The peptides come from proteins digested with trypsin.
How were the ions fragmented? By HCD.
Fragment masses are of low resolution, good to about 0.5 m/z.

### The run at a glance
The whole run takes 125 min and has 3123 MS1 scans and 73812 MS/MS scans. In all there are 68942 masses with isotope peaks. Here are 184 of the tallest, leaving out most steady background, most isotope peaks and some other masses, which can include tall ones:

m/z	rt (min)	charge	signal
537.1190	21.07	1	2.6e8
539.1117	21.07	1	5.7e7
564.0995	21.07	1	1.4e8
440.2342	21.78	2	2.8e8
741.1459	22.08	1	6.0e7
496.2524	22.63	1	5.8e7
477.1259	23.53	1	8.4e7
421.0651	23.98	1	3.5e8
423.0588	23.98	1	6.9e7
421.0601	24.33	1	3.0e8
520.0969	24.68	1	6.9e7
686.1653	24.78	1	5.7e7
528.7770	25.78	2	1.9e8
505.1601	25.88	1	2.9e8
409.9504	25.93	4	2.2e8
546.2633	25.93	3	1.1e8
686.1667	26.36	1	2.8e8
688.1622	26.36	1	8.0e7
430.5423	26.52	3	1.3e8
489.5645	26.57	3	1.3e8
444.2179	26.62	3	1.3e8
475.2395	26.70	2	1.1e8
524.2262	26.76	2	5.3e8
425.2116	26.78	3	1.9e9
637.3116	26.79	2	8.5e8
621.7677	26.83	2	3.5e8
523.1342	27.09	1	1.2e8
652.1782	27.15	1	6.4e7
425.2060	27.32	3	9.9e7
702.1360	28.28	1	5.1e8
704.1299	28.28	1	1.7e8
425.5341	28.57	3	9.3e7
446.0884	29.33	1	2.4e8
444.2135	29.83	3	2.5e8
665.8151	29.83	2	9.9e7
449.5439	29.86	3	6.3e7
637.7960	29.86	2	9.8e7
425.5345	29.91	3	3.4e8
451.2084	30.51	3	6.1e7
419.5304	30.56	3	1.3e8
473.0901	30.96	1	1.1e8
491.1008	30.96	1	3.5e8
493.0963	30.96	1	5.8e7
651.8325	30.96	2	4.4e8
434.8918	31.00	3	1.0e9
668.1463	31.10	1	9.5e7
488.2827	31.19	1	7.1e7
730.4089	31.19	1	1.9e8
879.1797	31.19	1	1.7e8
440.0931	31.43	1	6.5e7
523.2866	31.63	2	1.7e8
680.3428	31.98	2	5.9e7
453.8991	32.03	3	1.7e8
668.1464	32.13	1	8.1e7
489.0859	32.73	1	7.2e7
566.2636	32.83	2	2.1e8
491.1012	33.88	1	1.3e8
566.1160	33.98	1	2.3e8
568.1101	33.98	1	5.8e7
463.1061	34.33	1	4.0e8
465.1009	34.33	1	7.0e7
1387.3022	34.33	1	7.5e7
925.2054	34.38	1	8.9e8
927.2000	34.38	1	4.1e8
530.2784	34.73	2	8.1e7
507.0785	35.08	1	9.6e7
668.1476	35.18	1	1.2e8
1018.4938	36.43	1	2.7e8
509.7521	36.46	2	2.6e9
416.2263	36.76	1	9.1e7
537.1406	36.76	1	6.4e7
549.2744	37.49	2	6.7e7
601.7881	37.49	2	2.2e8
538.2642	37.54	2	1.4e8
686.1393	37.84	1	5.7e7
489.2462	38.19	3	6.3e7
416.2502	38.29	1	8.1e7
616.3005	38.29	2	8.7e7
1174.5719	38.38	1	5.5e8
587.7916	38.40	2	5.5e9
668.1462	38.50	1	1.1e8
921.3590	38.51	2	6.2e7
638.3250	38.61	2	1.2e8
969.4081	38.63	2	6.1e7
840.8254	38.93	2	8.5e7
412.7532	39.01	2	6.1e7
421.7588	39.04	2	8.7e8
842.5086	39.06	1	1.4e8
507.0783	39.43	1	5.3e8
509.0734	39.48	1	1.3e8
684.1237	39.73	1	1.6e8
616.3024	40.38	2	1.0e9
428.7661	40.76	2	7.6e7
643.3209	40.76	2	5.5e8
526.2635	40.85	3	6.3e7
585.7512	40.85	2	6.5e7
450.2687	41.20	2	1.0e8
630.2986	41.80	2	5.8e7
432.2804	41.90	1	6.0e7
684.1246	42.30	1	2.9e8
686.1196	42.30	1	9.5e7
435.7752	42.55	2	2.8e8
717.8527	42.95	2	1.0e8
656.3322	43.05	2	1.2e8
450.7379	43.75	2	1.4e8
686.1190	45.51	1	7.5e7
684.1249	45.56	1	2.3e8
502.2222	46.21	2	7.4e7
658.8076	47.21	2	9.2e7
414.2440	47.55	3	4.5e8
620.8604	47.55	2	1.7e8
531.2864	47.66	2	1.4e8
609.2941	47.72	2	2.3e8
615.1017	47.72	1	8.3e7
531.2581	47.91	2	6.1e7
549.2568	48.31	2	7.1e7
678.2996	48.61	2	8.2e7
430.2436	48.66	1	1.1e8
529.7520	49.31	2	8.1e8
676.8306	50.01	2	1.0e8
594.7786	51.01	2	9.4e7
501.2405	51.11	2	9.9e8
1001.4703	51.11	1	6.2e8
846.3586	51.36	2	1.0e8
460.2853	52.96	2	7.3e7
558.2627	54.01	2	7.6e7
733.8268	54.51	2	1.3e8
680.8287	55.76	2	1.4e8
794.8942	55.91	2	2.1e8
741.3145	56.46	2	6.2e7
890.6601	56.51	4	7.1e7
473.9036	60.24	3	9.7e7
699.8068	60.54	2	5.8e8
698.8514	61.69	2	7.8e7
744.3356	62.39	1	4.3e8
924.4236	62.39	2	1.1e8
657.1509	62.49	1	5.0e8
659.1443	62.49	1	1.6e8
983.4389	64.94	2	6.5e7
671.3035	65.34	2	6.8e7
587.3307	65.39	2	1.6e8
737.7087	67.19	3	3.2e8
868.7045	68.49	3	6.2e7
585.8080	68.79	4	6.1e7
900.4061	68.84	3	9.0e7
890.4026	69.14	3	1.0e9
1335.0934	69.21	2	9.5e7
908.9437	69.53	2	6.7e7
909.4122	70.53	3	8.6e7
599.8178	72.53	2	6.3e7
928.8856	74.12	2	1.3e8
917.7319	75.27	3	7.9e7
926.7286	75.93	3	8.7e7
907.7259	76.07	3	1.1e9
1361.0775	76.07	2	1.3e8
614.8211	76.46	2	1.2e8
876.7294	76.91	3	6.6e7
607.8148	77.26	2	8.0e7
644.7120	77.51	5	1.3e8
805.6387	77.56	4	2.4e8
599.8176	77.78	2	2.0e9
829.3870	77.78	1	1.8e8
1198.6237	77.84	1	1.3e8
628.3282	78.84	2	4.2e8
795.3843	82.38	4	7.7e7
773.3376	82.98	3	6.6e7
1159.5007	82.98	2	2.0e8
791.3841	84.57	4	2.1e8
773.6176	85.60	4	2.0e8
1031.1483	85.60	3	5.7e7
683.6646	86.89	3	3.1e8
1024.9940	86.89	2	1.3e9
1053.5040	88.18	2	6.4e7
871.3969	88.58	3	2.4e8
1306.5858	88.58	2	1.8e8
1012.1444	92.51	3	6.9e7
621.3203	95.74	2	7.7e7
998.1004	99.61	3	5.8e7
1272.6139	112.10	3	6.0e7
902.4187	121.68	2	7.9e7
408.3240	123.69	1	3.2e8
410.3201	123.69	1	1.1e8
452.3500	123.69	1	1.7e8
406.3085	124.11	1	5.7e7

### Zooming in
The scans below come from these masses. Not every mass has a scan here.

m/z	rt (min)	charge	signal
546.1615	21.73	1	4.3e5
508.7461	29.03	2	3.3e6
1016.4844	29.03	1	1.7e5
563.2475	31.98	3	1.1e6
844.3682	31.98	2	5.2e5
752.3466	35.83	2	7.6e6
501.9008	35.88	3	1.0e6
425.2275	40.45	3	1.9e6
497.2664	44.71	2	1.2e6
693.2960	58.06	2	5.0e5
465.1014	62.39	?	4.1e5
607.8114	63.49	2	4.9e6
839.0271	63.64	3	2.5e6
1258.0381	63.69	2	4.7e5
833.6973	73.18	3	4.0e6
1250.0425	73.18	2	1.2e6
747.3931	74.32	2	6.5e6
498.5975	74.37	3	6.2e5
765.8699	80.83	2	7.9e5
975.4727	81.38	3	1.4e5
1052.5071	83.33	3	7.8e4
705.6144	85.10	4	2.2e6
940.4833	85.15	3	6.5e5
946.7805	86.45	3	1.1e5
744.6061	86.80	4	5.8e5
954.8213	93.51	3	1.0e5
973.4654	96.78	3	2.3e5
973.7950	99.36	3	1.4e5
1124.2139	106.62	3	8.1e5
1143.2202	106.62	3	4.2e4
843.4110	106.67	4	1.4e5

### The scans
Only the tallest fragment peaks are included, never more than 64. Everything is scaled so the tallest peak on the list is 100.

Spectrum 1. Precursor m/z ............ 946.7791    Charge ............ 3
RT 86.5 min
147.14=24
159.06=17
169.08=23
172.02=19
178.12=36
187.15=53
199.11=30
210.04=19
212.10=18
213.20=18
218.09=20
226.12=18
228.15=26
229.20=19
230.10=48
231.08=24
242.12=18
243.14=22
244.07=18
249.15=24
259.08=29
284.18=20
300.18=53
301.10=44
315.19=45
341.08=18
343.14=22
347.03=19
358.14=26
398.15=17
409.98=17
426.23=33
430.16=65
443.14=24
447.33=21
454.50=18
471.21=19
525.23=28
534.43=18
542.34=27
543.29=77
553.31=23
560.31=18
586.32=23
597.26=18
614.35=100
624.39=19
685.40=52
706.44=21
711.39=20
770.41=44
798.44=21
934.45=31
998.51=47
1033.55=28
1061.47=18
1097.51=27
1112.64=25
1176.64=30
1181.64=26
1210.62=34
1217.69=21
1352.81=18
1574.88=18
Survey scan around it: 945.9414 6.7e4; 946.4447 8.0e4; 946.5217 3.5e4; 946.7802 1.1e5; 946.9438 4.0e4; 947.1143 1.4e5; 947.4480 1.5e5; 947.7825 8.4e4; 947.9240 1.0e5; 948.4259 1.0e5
Call: EGLFLQDNIVAEFSVDENGHM[+15.9949]SATAK [high, 90%]
Identified fragments: y1 = 147.14; a2 = 159.06; b2-18 = 169.08; b2 = 187.15; y2 = 218.09; b3 = 300.18; y8^2+ = 409.98; b4 = 447.33; b5-18 = 542.34; b5 = 560.31; y6 = 624.39; y22^3+ = 798.44; y10 = 1061.47; b10-17 = 1112.64; y11 = 1176.64; b21^2+ = 1181.64

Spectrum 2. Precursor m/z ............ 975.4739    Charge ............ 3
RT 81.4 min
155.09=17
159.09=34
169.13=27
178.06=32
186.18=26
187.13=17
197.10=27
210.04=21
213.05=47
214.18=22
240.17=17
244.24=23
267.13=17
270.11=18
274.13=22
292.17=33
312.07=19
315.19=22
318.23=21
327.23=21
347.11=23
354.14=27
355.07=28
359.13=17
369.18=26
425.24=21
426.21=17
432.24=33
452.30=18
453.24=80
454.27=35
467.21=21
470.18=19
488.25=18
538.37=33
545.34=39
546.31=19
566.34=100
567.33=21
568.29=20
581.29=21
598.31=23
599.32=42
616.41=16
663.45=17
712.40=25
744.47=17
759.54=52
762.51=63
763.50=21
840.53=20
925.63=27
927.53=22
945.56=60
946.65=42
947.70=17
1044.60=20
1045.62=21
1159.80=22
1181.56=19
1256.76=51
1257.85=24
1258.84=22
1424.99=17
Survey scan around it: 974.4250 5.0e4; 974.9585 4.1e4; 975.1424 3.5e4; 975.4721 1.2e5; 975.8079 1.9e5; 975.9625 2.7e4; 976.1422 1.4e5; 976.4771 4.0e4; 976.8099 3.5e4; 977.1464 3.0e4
Call: VSEHIPVYQQEDDQPDVWTLLNGNK [very high, 99%]
Identified fragments: W immonium = 159.09; b2-18 = 169.13; y2-17 = 244.24; y3 = 318.23; a4 = 425.24; y4 = 432.24; b4 = 453.24; a5 = 538.37; y5 = 545.34; y5 isotope = 546.31; b5 = 566.34; b5 isotope = 567.33; b6 = 663.45; b7-18 = 744.47; y7 = 759.54; b7 = 762.51; b7 isotope = 763.50; b8 = 925.63; y8-18 or y16-18^2+ = 927.53; y8 = 945.56; y8 isotope = 946.65; y9 = 1044.60; y10 = 1159.80; b10 or b20-18^2+ = 1181.56; y11 = 1256.76; y11 isotope = 1257.85

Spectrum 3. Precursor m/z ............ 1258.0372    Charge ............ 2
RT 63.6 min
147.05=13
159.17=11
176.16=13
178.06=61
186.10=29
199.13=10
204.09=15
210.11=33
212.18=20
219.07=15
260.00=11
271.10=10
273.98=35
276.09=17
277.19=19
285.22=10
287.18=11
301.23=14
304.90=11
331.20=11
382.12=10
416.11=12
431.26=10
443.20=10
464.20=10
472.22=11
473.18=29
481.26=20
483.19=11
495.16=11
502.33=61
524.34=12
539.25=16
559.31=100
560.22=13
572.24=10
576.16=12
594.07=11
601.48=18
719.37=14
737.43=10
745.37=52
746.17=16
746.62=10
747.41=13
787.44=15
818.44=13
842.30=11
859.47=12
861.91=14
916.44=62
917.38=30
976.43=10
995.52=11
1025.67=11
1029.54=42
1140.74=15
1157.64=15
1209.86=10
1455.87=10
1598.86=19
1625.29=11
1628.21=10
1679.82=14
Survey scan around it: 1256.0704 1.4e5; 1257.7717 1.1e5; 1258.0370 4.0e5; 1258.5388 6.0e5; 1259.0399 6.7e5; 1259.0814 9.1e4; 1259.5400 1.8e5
Call: FEGSGC[+57.0215]VVC[+57.0215]NTM[+15.9949]QLGNWGPEEK [very high, 99%]
Identified fragments: y1 = 147.05; W immonium = 159.17; y2 = 276.09; b2 = 277.19; y4 = 502.33; y5 = 559.31; y5 isotope = 560.22; b7-18 = 719.37; b7 = 737.43; y6 = 745.37; y6 isotope = 746.17; b8-18 = 818.44; y7 = 859.47; y8 = 916.44; y8 isotope = 917.38; y9 = 1029.54; y10 = 1157.64; y14 = 1679.82

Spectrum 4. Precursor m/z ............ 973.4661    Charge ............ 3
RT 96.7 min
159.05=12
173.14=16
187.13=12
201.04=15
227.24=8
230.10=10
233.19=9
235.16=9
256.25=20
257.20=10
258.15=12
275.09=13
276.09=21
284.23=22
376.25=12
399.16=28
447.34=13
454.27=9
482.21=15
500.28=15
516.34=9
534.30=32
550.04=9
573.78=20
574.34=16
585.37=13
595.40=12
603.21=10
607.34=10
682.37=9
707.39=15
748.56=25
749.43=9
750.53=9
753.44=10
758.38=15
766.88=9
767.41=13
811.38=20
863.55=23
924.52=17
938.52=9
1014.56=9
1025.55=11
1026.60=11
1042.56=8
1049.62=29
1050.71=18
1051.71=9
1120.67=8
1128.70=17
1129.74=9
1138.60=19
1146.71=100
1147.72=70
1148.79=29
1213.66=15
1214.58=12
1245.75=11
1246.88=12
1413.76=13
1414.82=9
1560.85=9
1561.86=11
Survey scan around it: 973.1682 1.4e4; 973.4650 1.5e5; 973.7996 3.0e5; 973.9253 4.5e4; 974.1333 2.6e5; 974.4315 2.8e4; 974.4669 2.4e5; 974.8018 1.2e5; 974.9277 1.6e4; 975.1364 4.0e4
Call: AEGNGNMHITLC[+57.0215]DFIVPWDTLSATQK [very high, 99%]
Identified fragments: W immonium = 159.05; a2 = 173.14; b2 = 201.04; a3 = 230.10; b3 = 258.15; y3 = 376.25; y4 = 447.34; y5-18 = 516.34; y5 = 534.30; b13^2+ = 707.39; y7 = 748.56; y7 isotope = 749.43; y13^2+ = 753.44; b8 = 811.38; y8 = 863.55; b9 = 924.52; y16-18^2+ = 938.52; b10 = 1025.55; y9 = 1049.62; y9 isotope = 1050.71; b11-18 = 1120.67; y10-18 = 1128.70; y10-18 isotope = 1129.74; b11 = 1138.60; y10 = 1146.71; y10 isotope = 1147.72; y11 = 1245.75; b13 = 1413.76; b13 isotope = 1414.82; b14 = 1560.85; b14 isotope = 1561.86

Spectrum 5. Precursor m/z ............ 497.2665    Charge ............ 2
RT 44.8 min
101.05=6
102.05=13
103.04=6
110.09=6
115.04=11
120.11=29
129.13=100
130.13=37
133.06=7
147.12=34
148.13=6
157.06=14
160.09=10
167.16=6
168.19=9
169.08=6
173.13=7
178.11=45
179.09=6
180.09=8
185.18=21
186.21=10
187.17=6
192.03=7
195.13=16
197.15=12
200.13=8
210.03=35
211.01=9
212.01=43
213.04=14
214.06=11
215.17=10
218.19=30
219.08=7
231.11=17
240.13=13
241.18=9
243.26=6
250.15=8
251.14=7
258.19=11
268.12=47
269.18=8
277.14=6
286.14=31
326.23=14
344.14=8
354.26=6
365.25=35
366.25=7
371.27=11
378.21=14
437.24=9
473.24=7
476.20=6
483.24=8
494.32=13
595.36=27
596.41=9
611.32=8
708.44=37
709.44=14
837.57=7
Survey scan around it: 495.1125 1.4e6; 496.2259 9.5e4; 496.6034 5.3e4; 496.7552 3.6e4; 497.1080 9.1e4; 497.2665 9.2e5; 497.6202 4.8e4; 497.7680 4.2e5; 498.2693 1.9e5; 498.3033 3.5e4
Call: RSQTRM[+15.9949]AK [moderate, 70%]; RELTEFAK [very low, 15%]
Identified fragments, taking the likeliest candidate: a1 = 129.13; y1 = 147.12; y2-18 = 200.13; y2 = 218.19; a3 = 344.14; b3-18 = 354.26; y3 = 365.25; y3 isotope = 366.25; b4 = 473.24; b5-18 = 611.32; y7 = 837.57

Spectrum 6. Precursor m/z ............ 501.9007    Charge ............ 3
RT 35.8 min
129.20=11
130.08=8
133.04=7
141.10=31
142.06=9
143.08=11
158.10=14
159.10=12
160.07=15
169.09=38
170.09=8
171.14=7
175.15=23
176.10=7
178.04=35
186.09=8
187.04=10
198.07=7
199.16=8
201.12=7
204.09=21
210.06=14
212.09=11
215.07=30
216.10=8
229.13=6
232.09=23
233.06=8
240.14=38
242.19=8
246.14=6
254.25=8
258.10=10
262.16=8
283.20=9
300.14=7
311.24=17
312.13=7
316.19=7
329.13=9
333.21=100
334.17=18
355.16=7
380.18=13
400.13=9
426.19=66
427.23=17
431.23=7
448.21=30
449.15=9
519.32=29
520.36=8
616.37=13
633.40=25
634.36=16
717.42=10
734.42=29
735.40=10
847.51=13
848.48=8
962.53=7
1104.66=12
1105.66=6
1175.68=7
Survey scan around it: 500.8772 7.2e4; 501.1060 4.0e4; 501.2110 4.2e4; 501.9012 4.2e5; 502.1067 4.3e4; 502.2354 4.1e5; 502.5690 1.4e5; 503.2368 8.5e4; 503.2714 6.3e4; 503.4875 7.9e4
Call: AC[+57.0215]PAAADLTNADGTR [very high, 99%]
Identified fragments: y1-17 = 158.10; y1 = 175.15; a2 = 204.09; b2 = 232.09; b3-18 = 311.24; y3-17 = 316.19; b3 = 329.13; y3 = 333.21; b4 = 400.13; y4-17 = 431.23; y4 = 448.21; y4 isotope = 449.15; y5 = 519.32; y5 isotope = 520.36; y6-17 = 616.37; y6 = 633.40; y7 = 734.42; y7 isotope = 735.40; y8 = 847.51; y8 isotope = 848.48; y9 = 962.53; y11 = 1104.66; y11 isotope = 1105.66; y12 = 1175.68

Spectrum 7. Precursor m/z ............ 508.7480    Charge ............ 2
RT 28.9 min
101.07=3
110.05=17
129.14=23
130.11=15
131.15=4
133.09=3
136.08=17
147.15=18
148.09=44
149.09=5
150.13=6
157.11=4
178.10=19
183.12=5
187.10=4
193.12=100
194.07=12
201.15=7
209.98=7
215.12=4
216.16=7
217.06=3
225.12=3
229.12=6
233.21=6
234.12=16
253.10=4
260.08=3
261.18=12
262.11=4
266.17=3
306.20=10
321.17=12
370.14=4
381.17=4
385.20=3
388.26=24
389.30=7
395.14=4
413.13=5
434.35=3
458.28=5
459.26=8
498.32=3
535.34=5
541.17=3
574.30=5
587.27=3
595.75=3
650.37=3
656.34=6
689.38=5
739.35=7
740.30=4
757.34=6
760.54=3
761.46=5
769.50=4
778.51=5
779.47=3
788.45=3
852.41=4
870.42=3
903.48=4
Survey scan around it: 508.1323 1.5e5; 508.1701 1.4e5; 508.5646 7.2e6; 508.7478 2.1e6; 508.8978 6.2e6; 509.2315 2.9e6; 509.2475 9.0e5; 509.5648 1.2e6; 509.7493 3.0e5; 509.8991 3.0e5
Call: LDVDDAPGSK [very high, 99%]
Identified fragments: y1-18 = 129.14; y1 = 147.15; a2 = 201.15; y2-18 = 216.16; b2 = 229.12; y2 = 234.12; y4 = 388.26; y4 isotope = 389.30; y5 = 459.26; y6 = 574.30; y7 = 689.38; y8 = 788.45; b9-18 = 852.41; b9 = 870.42; y9 = 903.48

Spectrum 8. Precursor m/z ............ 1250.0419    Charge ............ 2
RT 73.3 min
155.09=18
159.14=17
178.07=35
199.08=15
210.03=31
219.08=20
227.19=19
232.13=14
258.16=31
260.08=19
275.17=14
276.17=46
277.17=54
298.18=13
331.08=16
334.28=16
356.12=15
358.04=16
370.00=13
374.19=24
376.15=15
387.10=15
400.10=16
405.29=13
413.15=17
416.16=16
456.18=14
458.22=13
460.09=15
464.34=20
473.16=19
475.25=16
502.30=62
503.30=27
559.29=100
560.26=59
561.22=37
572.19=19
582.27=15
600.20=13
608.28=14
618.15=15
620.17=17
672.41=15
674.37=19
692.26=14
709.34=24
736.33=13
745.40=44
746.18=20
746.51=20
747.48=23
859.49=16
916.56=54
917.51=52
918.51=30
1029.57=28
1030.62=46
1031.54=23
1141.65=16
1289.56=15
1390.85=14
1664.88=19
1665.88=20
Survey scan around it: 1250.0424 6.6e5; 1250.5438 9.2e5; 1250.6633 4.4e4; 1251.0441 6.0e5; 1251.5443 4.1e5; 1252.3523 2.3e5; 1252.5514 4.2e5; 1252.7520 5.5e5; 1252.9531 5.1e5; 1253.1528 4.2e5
Relative to scan 3, this peptide measures about 15.99 Da lighter. Shared peaks include that scan's b2, y2, y4, y5, y6, y7, y8 and y9.
Call: FEGSGC[+57.0215]VVC[+57.0215]NTMQLGNWGPEEK [high, 90%]
Identified fragments: W immonium = 159.14; y2-18 = 258.16; b2-17 = 260.08; y2 = 276.17; b2 = 277.17; b3 = 334.28; y3 = 405.29; y4 = 502.30; y4 isotope = 503.30; y5 = 559.29; b6-18 = 620.17; a7 = 709.34; y6 = 745.40; y7 = 859.49; y8 = 916.56; y9 = 1029.57

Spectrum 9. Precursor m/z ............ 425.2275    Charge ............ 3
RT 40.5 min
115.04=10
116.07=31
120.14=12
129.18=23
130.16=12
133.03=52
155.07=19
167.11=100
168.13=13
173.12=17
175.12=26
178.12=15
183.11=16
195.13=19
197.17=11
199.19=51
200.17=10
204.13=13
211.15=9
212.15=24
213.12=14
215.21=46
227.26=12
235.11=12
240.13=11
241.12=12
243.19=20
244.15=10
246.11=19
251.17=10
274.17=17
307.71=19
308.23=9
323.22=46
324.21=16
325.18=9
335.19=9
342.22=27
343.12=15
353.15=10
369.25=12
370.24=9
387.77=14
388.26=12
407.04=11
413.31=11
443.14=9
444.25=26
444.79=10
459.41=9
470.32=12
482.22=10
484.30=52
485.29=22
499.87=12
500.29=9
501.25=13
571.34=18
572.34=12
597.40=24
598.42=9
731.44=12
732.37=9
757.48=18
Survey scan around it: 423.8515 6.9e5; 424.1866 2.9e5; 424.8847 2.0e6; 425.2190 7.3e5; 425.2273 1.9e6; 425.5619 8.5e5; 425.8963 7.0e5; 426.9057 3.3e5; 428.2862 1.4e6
Call: KQENQANKGTR [moderate, 65%]
Identified fragments: b2^2+ = 129.18; y3^2+ = 167.11; y1 = 175.12; y7^2+ = 387.77; y8^2+ = 444.79; b4-18 = 482.22; b9^2+ = 499.87

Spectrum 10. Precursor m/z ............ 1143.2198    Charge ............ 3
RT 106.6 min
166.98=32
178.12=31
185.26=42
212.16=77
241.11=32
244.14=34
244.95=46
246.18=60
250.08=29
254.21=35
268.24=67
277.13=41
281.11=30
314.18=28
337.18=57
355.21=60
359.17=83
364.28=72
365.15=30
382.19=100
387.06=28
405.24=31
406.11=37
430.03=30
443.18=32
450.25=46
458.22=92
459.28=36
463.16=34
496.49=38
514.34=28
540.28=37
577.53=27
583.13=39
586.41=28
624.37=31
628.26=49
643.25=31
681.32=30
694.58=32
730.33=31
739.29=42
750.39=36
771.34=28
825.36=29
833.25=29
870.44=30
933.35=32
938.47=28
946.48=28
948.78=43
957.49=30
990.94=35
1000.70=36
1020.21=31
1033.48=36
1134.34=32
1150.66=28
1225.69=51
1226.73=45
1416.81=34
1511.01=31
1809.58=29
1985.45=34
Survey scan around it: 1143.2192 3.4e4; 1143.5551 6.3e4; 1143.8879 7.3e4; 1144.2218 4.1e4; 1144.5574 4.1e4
Call: [+57.0215]-GPSTLDELFEELDKNGDGEVSFEEFQVLVK [very low, 35%]
Identified fragments: b2 = 212.16; y2 = 246.18; b3-18 = 281.11; y3 = 359.17; b4-18 = 382.19; y4 = 458.22; y4 isotope = 459.28; y8^2+ = 496.49; y5 = 586.41; b6 = 628.26; b7-18 = 739.29; y15-18^2+ or y15-17^2+ = 833.25; b8 = 870.44; y10 = 1225.69; y10 isotope = 1226.73; y13 = 1511.01

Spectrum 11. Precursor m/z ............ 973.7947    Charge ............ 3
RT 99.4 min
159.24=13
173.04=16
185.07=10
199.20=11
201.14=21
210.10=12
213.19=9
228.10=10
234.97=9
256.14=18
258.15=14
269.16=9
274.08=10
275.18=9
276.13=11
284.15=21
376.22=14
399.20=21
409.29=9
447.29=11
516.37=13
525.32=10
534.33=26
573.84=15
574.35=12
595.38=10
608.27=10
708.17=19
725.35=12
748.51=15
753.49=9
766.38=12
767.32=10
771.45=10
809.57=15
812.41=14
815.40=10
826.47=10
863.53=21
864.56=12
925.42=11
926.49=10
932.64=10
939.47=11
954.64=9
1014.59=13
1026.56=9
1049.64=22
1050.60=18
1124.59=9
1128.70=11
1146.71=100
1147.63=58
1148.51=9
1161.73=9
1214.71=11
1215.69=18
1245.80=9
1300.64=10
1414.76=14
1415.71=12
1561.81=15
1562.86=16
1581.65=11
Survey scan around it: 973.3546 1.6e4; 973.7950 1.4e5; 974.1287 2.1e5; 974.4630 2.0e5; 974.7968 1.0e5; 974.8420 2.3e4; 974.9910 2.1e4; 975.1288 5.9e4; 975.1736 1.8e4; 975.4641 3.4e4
Relative to scan 4, this peptide measures about 0.99 Da heavier. Recurring here: that scan's y3, y4, y5, y7, y8, y9, y10 and y13^2+.
Call: AEGN[+0.9840]GNMHITLC[+57.0215]DFIVPWDTLSATQK [moderate, 80%]; AEGNGN[+0.9840]MHITLC[+57.0215]DFIVPWDTLSATQK [very low, 15%]
Identified fragments, taking the likeliest candidate: W immonium = 159.24; b2 = 201.14; b3 = 258.15; y3 = 376.22; y4 = 447.29; y9^2+ = 525.32; y5 = 534.33; y10^2+ = 573.84; b13^2+ = 708.17; y7 = 748.51; y13^2+ = 753.49; b8 = 812.41; y8 = 863.53; y8 isotope = 864.56; b9 = 925.42; b10 = 1026.56; y9 = 1049.64; y9 isotope = 1050.60; y10-18 or b20-17^2+ = 1128.70; y10 = 1146.71; y10 isotope = 1147.63; y11 or y21^2+ = 1245.80; b13 = 1414.76; b13 isotope = 1415.71; b14 = 1561.81; b14 isotope = 1562.86

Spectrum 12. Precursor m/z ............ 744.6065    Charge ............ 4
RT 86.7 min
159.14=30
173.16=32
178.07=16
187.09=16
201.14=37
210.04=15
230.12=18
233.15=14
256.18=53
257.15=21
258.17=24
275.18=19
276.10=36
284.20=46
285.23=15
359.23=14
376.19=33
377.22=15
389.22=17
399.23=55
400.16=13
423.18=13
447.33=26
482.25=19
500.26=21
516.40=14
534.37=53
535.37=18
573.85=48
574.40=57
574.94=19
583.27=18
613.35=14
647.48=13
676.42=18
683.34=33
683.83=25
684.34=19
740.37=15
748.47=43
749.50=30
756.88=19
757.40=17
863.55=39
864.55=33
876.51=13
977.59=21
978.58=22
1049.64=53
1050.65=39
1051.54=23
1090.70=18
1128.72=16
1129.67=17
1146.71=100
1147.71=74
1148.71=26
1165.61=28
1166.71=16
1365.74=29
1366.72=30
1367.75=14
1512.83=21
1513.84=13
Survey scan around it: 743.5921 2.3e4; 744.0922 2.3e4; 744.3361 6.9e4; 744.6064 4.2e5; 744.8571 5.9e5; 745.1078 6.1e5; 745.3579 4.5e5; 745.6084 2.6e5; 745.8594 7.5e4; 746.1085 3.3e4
Call: no confident match

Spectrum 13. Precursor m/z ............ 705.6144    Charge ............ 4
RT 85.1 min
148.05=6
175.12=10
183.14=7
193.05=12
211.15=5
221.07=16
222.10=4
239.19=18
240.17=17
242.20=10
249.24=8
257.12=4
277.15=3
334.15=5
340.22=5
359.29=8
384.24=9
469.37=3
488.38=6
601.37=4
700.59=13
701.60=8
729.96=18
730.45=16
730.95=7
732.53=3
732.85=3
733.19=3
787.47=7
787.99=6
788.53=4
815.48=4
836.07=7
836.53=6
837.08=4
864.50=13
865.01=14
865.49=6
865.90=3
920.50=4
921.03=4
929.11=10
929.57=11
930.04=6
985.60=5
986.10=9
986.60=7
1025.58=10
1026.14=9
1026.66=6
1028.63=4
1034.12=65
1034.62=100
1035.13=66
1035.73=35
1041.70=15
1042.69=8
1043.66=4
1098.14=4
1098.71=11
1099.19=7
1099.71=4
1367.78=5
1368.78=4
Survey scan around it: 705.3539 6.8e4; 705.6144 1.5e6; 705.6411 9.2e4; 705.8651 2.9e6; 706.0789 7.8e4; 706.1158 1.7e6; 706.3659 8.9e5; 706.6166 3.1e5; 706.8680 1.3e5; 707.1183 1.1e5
Call: YGYLQKPLEGPDNFRPEDVIEALR [very high, 99%]
Identified fragments: y1 = 175.12; a2 or b3^2+ = 193.05; b2 = 221.07; b4^2+ = 249.24; y3 = 359.29; b3 = 384.24; y4 = 488.38; y5 = 601.37; y6 = 700.59; y6 isotope = 701.60; y13^2+ = 787.47; y7 = 815.48; y14^2+ = 836.07; y15^2+ = 864.50; y16^2+ = 929.11; y17^2+ = 985.60; y18^2+ = 1034.12; y9 = 1041.70; y9 isotope = 1042.69; y19^2+ = 1098.14

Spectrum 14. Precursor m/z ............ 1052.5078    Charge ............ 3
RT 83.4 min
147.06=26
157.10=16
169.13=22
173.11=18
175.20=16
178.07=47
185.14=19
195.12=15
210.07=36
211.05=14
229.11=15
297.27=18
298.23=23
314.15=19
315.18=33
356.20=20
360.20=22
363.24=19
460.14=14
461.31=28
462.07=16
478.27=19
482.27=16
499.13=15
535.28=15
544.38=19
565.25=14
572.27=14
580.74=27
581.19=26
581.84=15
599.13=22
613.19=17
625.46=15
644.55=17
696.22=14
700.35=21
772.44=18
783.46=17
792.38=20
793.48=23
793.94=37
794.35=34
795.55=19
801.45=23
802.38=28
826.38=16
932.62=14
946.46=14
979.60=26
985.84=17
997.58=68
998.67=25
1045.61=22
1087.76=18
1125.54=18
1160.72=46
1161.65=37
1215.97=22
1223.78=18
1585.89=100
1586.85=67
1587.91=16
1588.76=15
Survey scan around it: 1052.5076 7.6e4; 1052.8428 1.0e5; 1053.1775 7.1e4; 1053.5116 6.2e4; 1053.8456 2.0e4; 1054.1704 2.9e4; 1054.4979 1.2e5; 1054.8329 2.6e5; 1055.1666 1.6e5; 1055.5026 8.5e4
Call: SPEEGAETPVYLALLPSDAEGPHGEFVSEK [high, 90%]
Identified fragments: y1 = 147.06; a2 = 157.10; b2 = 185.14; b3 = 314.15; y3 = 363.24; b5-18 = 482.27; b7 = 700.35; b8-18 = 783.46; y15^2+ = 793.48; b8 = 801.45; y8 = 932.62; b10-18 = 979.60; b10 = 997.58; b11 = 1160.72; b11 isotope = 1161.65; y15 = 1585.89; y15 isotope = 1586.85

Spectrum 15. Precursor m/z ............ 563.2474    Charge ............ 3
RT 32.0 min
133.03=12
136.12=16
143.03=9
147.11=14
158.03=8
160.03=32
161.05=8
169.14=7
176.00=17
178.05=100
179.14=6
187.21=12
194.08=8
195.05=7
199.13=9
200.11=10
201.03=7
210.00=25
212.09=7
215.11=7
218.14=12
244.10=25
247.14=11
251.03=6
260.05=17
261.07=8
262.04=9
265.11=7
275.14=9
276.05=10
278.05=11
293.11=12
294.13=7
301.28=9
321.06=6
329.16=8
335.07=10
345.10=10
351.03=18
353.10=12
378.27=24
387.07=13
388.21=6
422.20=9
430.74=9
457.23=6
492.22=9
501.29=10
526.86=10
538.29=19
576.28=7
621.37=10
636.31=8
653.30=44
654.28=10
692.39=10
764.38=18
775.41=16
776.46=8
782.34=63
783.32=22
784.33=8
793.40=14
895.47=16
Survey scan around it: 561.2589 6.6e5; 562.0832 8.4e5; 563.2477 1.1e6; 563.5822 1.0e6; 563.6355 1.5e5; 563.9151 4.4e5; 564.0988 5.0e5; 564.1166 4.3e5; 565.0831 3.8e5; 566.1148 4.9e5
Call: AKEYEATLEDC[+57.0215]C[+57.0215]AK [very high, 99%]
Identified fragments: Y immonium = 136.12; y1 = 147.11; b2 or y2-18 = 200.11; y2 = 218.14; a3 = 301.28; b3 = 329.16; y3 = 378.27; b4 = 492.22; y4 = 538.29; b5 = 621.37; y5-17 = 636.31; y5 = 653.30; y5 isotope = 654.28; b6 = 692.39; b7-18 = 775.41; b7-18 isotope = 776.46; y6 = 782.34; y6 isotope = 783.32; b7 = 793.40; y7 = 895.47

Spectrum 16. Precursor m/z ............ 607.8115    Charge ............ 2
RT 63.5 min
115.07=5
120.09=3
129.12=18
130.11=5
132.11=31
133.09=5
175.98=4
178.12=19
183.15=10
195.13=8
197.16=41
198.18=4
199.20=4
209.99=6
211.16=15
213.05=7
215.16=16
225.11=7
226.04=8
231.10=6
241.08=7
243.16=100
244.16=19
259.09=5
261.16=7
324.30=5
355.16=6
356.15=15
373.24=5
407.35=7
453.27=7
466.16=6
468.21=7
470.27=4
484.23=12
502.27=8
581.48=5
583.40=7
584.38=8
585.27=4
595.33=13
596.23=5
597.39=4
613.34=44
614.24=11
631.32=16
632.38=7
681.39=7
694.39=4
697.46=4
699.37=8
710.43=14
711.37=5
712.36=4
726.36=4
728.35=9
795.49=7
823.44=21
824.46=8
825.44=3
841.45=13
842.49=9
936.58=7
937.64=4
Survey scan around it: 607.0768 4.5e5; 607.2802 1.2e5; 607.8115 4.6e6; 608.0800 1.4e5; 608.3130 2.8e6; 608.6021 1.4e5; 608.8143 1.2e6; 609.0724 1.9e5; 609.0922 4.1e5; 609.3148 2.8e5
Call: EEDKEPIIEL [low, 50%]; EEDKEPLIEL [low, 50%]
Identified fragments, taking the likeliest candidate: y1 = 132.11; a2 = 231.10; b2-18 = 241.08; y2-18 = 243.16; b2 = 259.09; y2 = 261.16; b3-18 = 356.15; b4-18 = 484.23; b4 = 502.27; y5 = 584.38; b5-18 = 613.34; b5 = 631.32; b5 isotope = 632.38; b6-18 = 710.43; b6 = 728.35; b7-18 = 823.44; b7 or y7 = 841.45; b8-18 = 936.58

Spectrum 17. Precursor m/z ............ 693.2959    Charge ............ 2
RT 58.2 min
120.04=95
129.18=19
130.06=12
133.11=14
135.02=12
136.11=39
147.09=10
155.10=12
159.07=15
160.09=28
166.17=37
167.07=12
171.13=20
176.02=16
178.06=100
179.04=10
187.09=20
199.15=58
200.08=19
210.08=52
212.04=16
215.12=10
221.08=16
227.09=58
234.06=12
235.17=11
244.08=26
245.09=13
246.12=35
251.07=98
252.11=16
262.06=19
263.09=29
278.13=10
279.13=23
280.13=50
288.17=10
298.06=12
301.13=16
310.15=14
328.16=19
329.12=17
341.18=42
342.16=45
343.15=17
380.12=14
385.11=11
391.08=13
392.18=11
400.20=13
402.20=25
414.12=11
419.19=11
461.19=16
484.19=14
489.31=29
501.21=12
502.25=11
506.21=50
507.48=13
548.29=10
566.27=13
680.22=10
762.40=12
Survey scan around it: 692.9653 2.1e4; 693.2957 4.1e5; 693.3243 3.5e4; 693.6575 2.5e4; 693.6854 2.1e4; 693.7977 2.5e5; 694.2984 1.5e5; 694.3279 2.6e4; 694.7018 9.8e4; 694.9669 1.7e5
Call: DYTGENVTPENF [very high, 99%]
Identified fragments: F immonium = 120.04; Y immonium = 136.11; y1 = 166.17; a2 = 251.07; y2-17 = 263.09; b2 = 279.13; y2 = 280.13; b3 = 380.12; b4-18 = 419.19; y4 = 506.21; b5-18 = 548.29; b5 = 566.27; b6 = 680.22; b7-17 = 762.40

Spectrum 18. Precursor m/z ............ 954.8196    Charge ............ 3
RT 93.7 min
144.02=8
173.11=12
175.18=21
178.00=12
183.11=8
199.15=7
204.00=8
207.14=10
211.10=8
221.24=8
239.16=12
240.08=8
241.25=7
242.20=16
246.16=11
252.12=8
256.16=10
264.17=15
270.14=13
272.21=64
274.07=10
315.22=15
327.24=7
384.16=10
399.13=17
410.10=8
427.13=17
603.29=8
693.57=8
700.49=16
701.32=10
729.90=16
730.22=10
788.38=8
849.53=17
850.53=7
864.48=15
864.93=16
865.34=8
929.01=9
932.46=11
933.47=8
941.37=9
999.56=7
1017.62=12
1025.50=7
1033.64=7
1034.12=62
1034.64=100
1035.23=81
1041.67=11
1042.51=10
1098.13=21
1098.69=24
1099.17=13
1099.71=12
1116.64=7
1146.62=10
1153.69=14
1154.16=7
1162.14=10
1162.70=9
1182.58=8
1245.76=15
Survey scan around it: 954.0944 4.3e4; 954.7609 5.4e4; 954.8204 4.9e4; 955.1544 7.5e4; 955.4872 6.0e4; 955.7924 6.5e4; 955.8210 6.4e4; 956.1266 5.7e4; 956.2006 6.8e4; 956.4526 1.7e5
Against scan 13, the neutral mass is about 43.01 Da heavier. The peaks in common include scan 13's y1, y6, y9, y15^2+, y16^2+, y18^2+ and y19^2+. Shifted by that mass: that scan's b2 to 264.17, b3 to 427.13.
Call: [+43.0058]-YGYLQKPLEGPDNFRPEDVIEALR [high, 85%]
Identified fragments: y1 = 175.18; b1 = 207.14; b2-18 = 246.16; b2 = 264.17; a3 or b6^2+ = 399.13; b3 = 427.13; y6 = 700.49; y12^2+ = 729.90; y15^2+ = 864.93; y16^2+ = 929.01; y18^2+ = 1034.12; y9 = 1041.67; y19^2+ = 1098.13; y20^2+ = 1162.14

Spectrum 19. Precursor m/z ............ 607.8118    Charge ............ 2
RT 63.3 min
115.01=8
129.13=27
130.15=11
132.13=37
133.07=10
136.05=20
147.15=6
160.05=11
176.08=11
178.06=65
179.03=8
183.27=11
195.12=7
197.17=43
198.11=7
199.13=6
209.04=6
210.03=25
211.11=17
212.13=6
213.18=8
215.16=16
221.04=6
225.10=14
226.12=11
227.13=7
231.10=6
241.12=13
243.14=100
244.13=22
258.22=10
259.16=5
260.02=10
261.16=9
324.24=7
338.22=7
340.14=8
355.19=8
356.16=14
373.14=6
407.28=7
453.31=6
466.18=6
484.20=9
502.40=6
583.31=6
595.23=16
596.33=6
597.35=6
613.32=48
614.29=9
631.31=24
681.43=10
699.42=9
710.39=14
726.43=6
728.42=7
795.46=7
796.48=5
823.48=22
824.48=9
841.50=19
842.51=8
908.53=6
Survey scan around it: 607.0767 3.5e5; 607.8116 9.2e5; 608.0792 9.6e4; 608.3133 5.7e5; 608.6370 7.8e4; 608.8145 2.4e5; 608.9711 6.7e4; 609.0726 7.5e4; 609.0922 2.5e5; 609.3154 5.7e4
Call: EEDKEPIIEL [low, 50%]; EEDKEPLIEL [low, 50%]
Identified fragments, taking the likeliest candidate: y1 = 132.13; a2 = 231.10; b2-18 = 241.12; y2-18 = 243.14; b3-18 or y3-18 = 356.16; b4-18 = 484.20; b4 = 502.40; b5-18 = 613.32; b5 = 631.31; b6-18 = 710.39; b6 = 728.42; b7-18 or y7-18 = 823.48; y7 or b7 = 841.50

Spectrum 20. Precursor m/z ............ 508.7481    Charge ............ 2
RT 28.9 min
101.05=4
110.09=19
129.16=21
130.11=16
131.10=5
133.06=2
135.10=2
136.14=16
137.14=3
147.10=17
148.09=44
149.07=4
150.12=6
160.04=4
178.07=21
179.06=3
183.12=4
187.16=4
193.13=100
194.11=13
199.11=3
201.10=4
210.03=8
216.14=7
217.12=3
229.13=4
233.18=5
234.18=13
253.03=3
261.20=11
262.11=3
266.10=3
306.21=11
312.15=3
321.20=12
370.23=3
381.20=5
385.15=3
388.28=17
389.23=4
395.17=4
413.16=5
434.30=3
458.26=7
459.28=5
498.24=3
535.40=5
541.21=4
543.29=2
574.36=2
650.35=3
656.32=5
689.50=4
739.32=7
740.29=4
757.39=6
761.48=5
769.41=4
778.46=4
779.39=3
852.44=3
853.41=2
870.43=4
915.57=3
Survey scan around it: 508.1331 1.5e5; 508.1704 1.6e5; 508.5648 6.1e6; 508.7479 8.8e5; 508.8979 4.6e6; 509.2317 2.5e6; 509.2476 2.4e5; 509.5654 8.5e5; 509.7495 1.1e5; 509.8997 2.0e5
The same precursor as scan 7 and at about the same time. Recurring here: scan 7's b2, b9, y1, y2, y4 and y6.
Call: LDVDDAPGSK [very high, 99%]
Identified fragments: y1-18 = 129.16; y1 = 147.10; a2 = 201.10; y2-18 = 216.14; b2 = 229.13; y2 = 234.18; y4-18 = 370.23; y4 = 388.28; y4 isotope = 389.23; y6 = 574.36; b9-18 = 852.44; b9 = 870.43

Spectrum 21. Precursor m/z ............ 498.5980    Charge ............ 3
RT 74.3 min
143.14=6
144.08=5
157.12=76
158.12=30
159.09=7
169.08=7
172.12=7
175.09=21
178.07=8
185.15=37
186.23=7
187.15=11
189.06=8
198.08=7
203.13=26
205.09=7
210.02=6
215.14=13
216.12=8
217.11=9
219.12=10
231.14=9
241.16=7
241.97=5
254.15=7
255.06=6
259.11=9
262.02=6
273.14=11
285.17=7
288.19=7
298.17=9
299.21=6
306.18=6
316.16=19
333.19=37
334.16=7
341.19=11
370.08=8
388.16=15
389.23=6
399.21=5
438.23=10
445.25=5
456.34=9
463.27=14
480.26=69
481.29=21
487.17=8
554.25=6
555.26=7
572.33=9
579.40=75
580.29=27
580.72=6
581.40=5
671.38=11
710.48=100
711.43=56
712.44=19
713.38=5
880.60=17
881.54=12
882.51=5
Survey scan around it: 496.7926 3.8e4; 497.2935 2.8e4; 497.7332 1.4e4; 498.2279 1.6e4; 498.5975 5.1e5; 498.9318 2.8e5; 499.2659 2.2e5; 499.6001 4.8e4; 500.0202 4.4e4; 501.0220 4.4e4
Call: AIVDTNGIMVFGTR [very high, 99%]
Identified fragments: a2 or y1-18 = 157.12; y1 = 175.09; b2 = 185.15; y2-17 = 259.11; y3-17 = 316.16; y3 = 333.19; b4 = 399.21; y4-17 = 463.27; y4 = 480.26; y4 isotope = 481.29; b11-18^2+ = 572.33; y5 = 579.40; y5 isotope = 580.29; b7 = 671.38; y6 = 710.48; y6 isotope = 711.43; y8 = 880.60; y8 isotope = 881.54

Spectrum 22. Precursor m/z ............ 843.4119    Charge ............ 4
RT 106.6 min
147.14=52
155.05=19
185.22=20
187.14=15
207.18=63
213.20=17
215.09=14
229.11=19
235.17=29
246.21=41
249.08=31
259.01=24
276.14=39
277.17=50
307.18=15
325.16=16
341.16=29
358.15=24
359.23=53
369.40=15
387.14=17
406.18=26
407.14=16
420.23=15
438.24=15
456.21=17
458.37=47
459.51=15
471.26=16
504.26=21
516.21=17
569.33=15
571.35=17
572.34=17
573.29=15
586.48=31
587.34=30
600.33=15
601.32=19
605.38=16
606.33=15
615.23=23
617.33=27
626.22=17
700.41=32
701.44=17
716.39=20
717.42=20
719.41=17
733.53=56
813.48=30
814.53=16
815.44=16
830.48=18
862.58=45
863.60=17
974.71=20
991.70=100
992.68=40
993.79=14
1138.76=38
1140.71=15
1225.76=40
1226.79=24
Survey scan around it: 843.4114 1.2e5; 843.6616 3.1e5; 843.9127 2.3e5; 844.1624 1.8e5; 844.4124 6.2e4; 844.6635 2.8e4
Call: GPSTLDELFEELDKNGDGEVSFEEFQVLVK [very high, 99%]
Identified fragments: y1 = 147.14; b2 = 155.05; y2 = 246.21; b4-18 = 325.16; y3 = 359.23; b5-18 = 438.24; b5 = 456.21; y4 = 458.37; y4 isotope = 459.51; b6 = 571.35; y5 = 586.48; b7 = 700.41; b7 isotope = 701.44; y6 = 733.53; b8 = 813.48; b8 isotope = 814.53; y7 = 862.58; y7 isotope = 863.60; y8 = 991.70; y8 isotope = 992.68; y9 = 1138.76; y10 = 1225.76; y10 isotope = 1226.79

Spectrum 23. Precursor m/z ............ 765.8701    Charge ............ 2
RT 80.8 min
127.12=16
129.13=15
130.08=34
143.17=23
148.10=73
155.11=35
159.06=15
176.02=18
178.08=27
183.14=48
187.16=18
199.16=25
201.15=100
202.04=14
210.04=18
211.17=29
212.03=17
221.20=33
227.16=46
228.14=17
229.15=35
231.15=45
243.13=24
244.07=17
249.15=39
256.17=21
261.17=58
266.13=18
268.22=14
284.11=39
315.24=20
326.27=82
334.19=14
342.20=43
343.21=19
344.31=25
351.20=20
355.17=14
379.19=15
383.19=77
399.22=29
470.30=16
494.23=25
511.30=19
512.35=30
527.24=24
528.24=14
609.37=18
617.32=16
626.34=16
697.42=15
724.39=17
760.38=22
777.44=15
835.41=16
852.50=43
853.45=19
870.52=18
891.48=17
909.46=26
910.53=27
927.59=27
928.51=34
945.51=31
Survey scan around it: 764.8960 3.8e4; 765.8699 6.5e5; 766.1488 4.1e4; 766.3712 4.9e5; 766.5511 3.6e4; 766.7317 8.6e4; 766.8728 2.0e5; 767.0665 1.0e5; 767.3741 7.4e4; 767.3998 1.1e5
Call: FTLGPEDQGPLDIE [high, 90%]
Identified fragments: y1 = 148.10; a2 = 221.20; b2-18 = 231.15; y2-18 = 243.13; b2 = 249.15; y2 = 261.17; a3 = 334.19; b3-18 = 344.31; a6 = 617.32; b7 = 760.38; b8-18 = 870.52; b9-18 = 927.59; b9 = 945.51

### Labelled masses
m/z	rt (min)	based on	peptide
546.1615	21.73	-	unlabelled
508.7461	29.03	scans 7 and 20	LDVDDAPGSK
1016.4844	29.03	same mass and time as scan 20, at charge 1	LDVDDAPGSK
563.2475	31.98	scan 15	AKEYEATLEDC[+57.0215]C[+57.0215]AK
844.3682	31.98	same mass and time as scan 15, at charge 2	AKEYEATLEDC[+57.0215]C[+57.0215]AK
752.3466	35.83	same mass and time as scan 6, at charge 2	AC[+57.0215]PAAADLTNADGTR
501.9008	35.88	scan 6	AC[+57.0215]PAAADLTNADGTR
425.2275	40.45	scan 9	KQENQANKGTR (uncertain)
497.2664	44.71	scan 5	RSQTRM[+15.9949]AK (uncertain)
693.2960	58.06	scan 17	DYTGENVTPENF
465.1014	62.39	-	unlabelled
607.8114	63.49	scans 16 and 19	EEDKEPIIEL (I or L uncertain)
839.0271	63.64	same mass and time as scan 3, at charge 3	FEGSGC[+57.0215]VVC[+57.0215]NTM[+15.9949]QLGNWGPEEK
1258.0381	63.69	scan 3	FEGSGC[+57.0215]VVC[+57.0215]NTM[+15.9949]QLGNWGPEEK
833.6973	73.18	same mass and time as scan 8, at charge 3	FEGSGC[+57.0215]VVC[+57.0215]NTMQLGNWGPEEK
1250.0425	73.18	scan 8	FEGSGC[+57.0215]VVC[+57.0215]NTMQLGNWGPEEK
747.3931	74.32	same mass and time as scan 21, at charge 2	AIVDTNGIMVFGTR
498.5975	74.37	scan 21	AIVDTNGIMVFGTR
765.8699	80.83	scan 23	FTLGPEDQGPLDIE
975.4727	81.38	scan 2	VSEHIPVYQQEDDQPDVWTLLNGNK
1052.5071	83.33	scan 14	SPEEGAETPVYLALLPSDAEGPHGEFVSEK
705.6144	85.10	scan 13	YGYLQKPLEGPDNFRPEDVIEALR
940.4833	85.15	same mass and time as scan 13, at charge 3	YGYLQKPLEGPDNFRPEDVIEALR
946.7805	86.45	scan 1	EGLFLQDNIVAEFSVDENGHM[+15.9949]SATAK
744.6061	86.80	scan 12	unlabelled
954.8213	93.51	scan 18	[+43.0058]-YGYLQKPLEGPDNFRPEDVIEALR
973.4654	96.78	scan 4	AEGNGNMHITLC[+57.0215]DFIVPWDTLSATQK
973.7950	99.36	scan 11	AEGN[+0.9840]GNMHITLC[+57.0215]DFIVPWDTLSATQK (site uncertain)
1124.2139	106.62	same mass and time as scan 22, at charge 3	GPSTLDELFEELDKNGDGEVSFEEFQVLVK
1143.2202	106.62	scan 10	[+57.0215]-GPSTLDELFEELDKNGDGEVSFEEFQVLVK (only a guess)
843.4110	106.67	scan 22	GPSTLDELFEELDKNGDGEVSFEEFQVLVK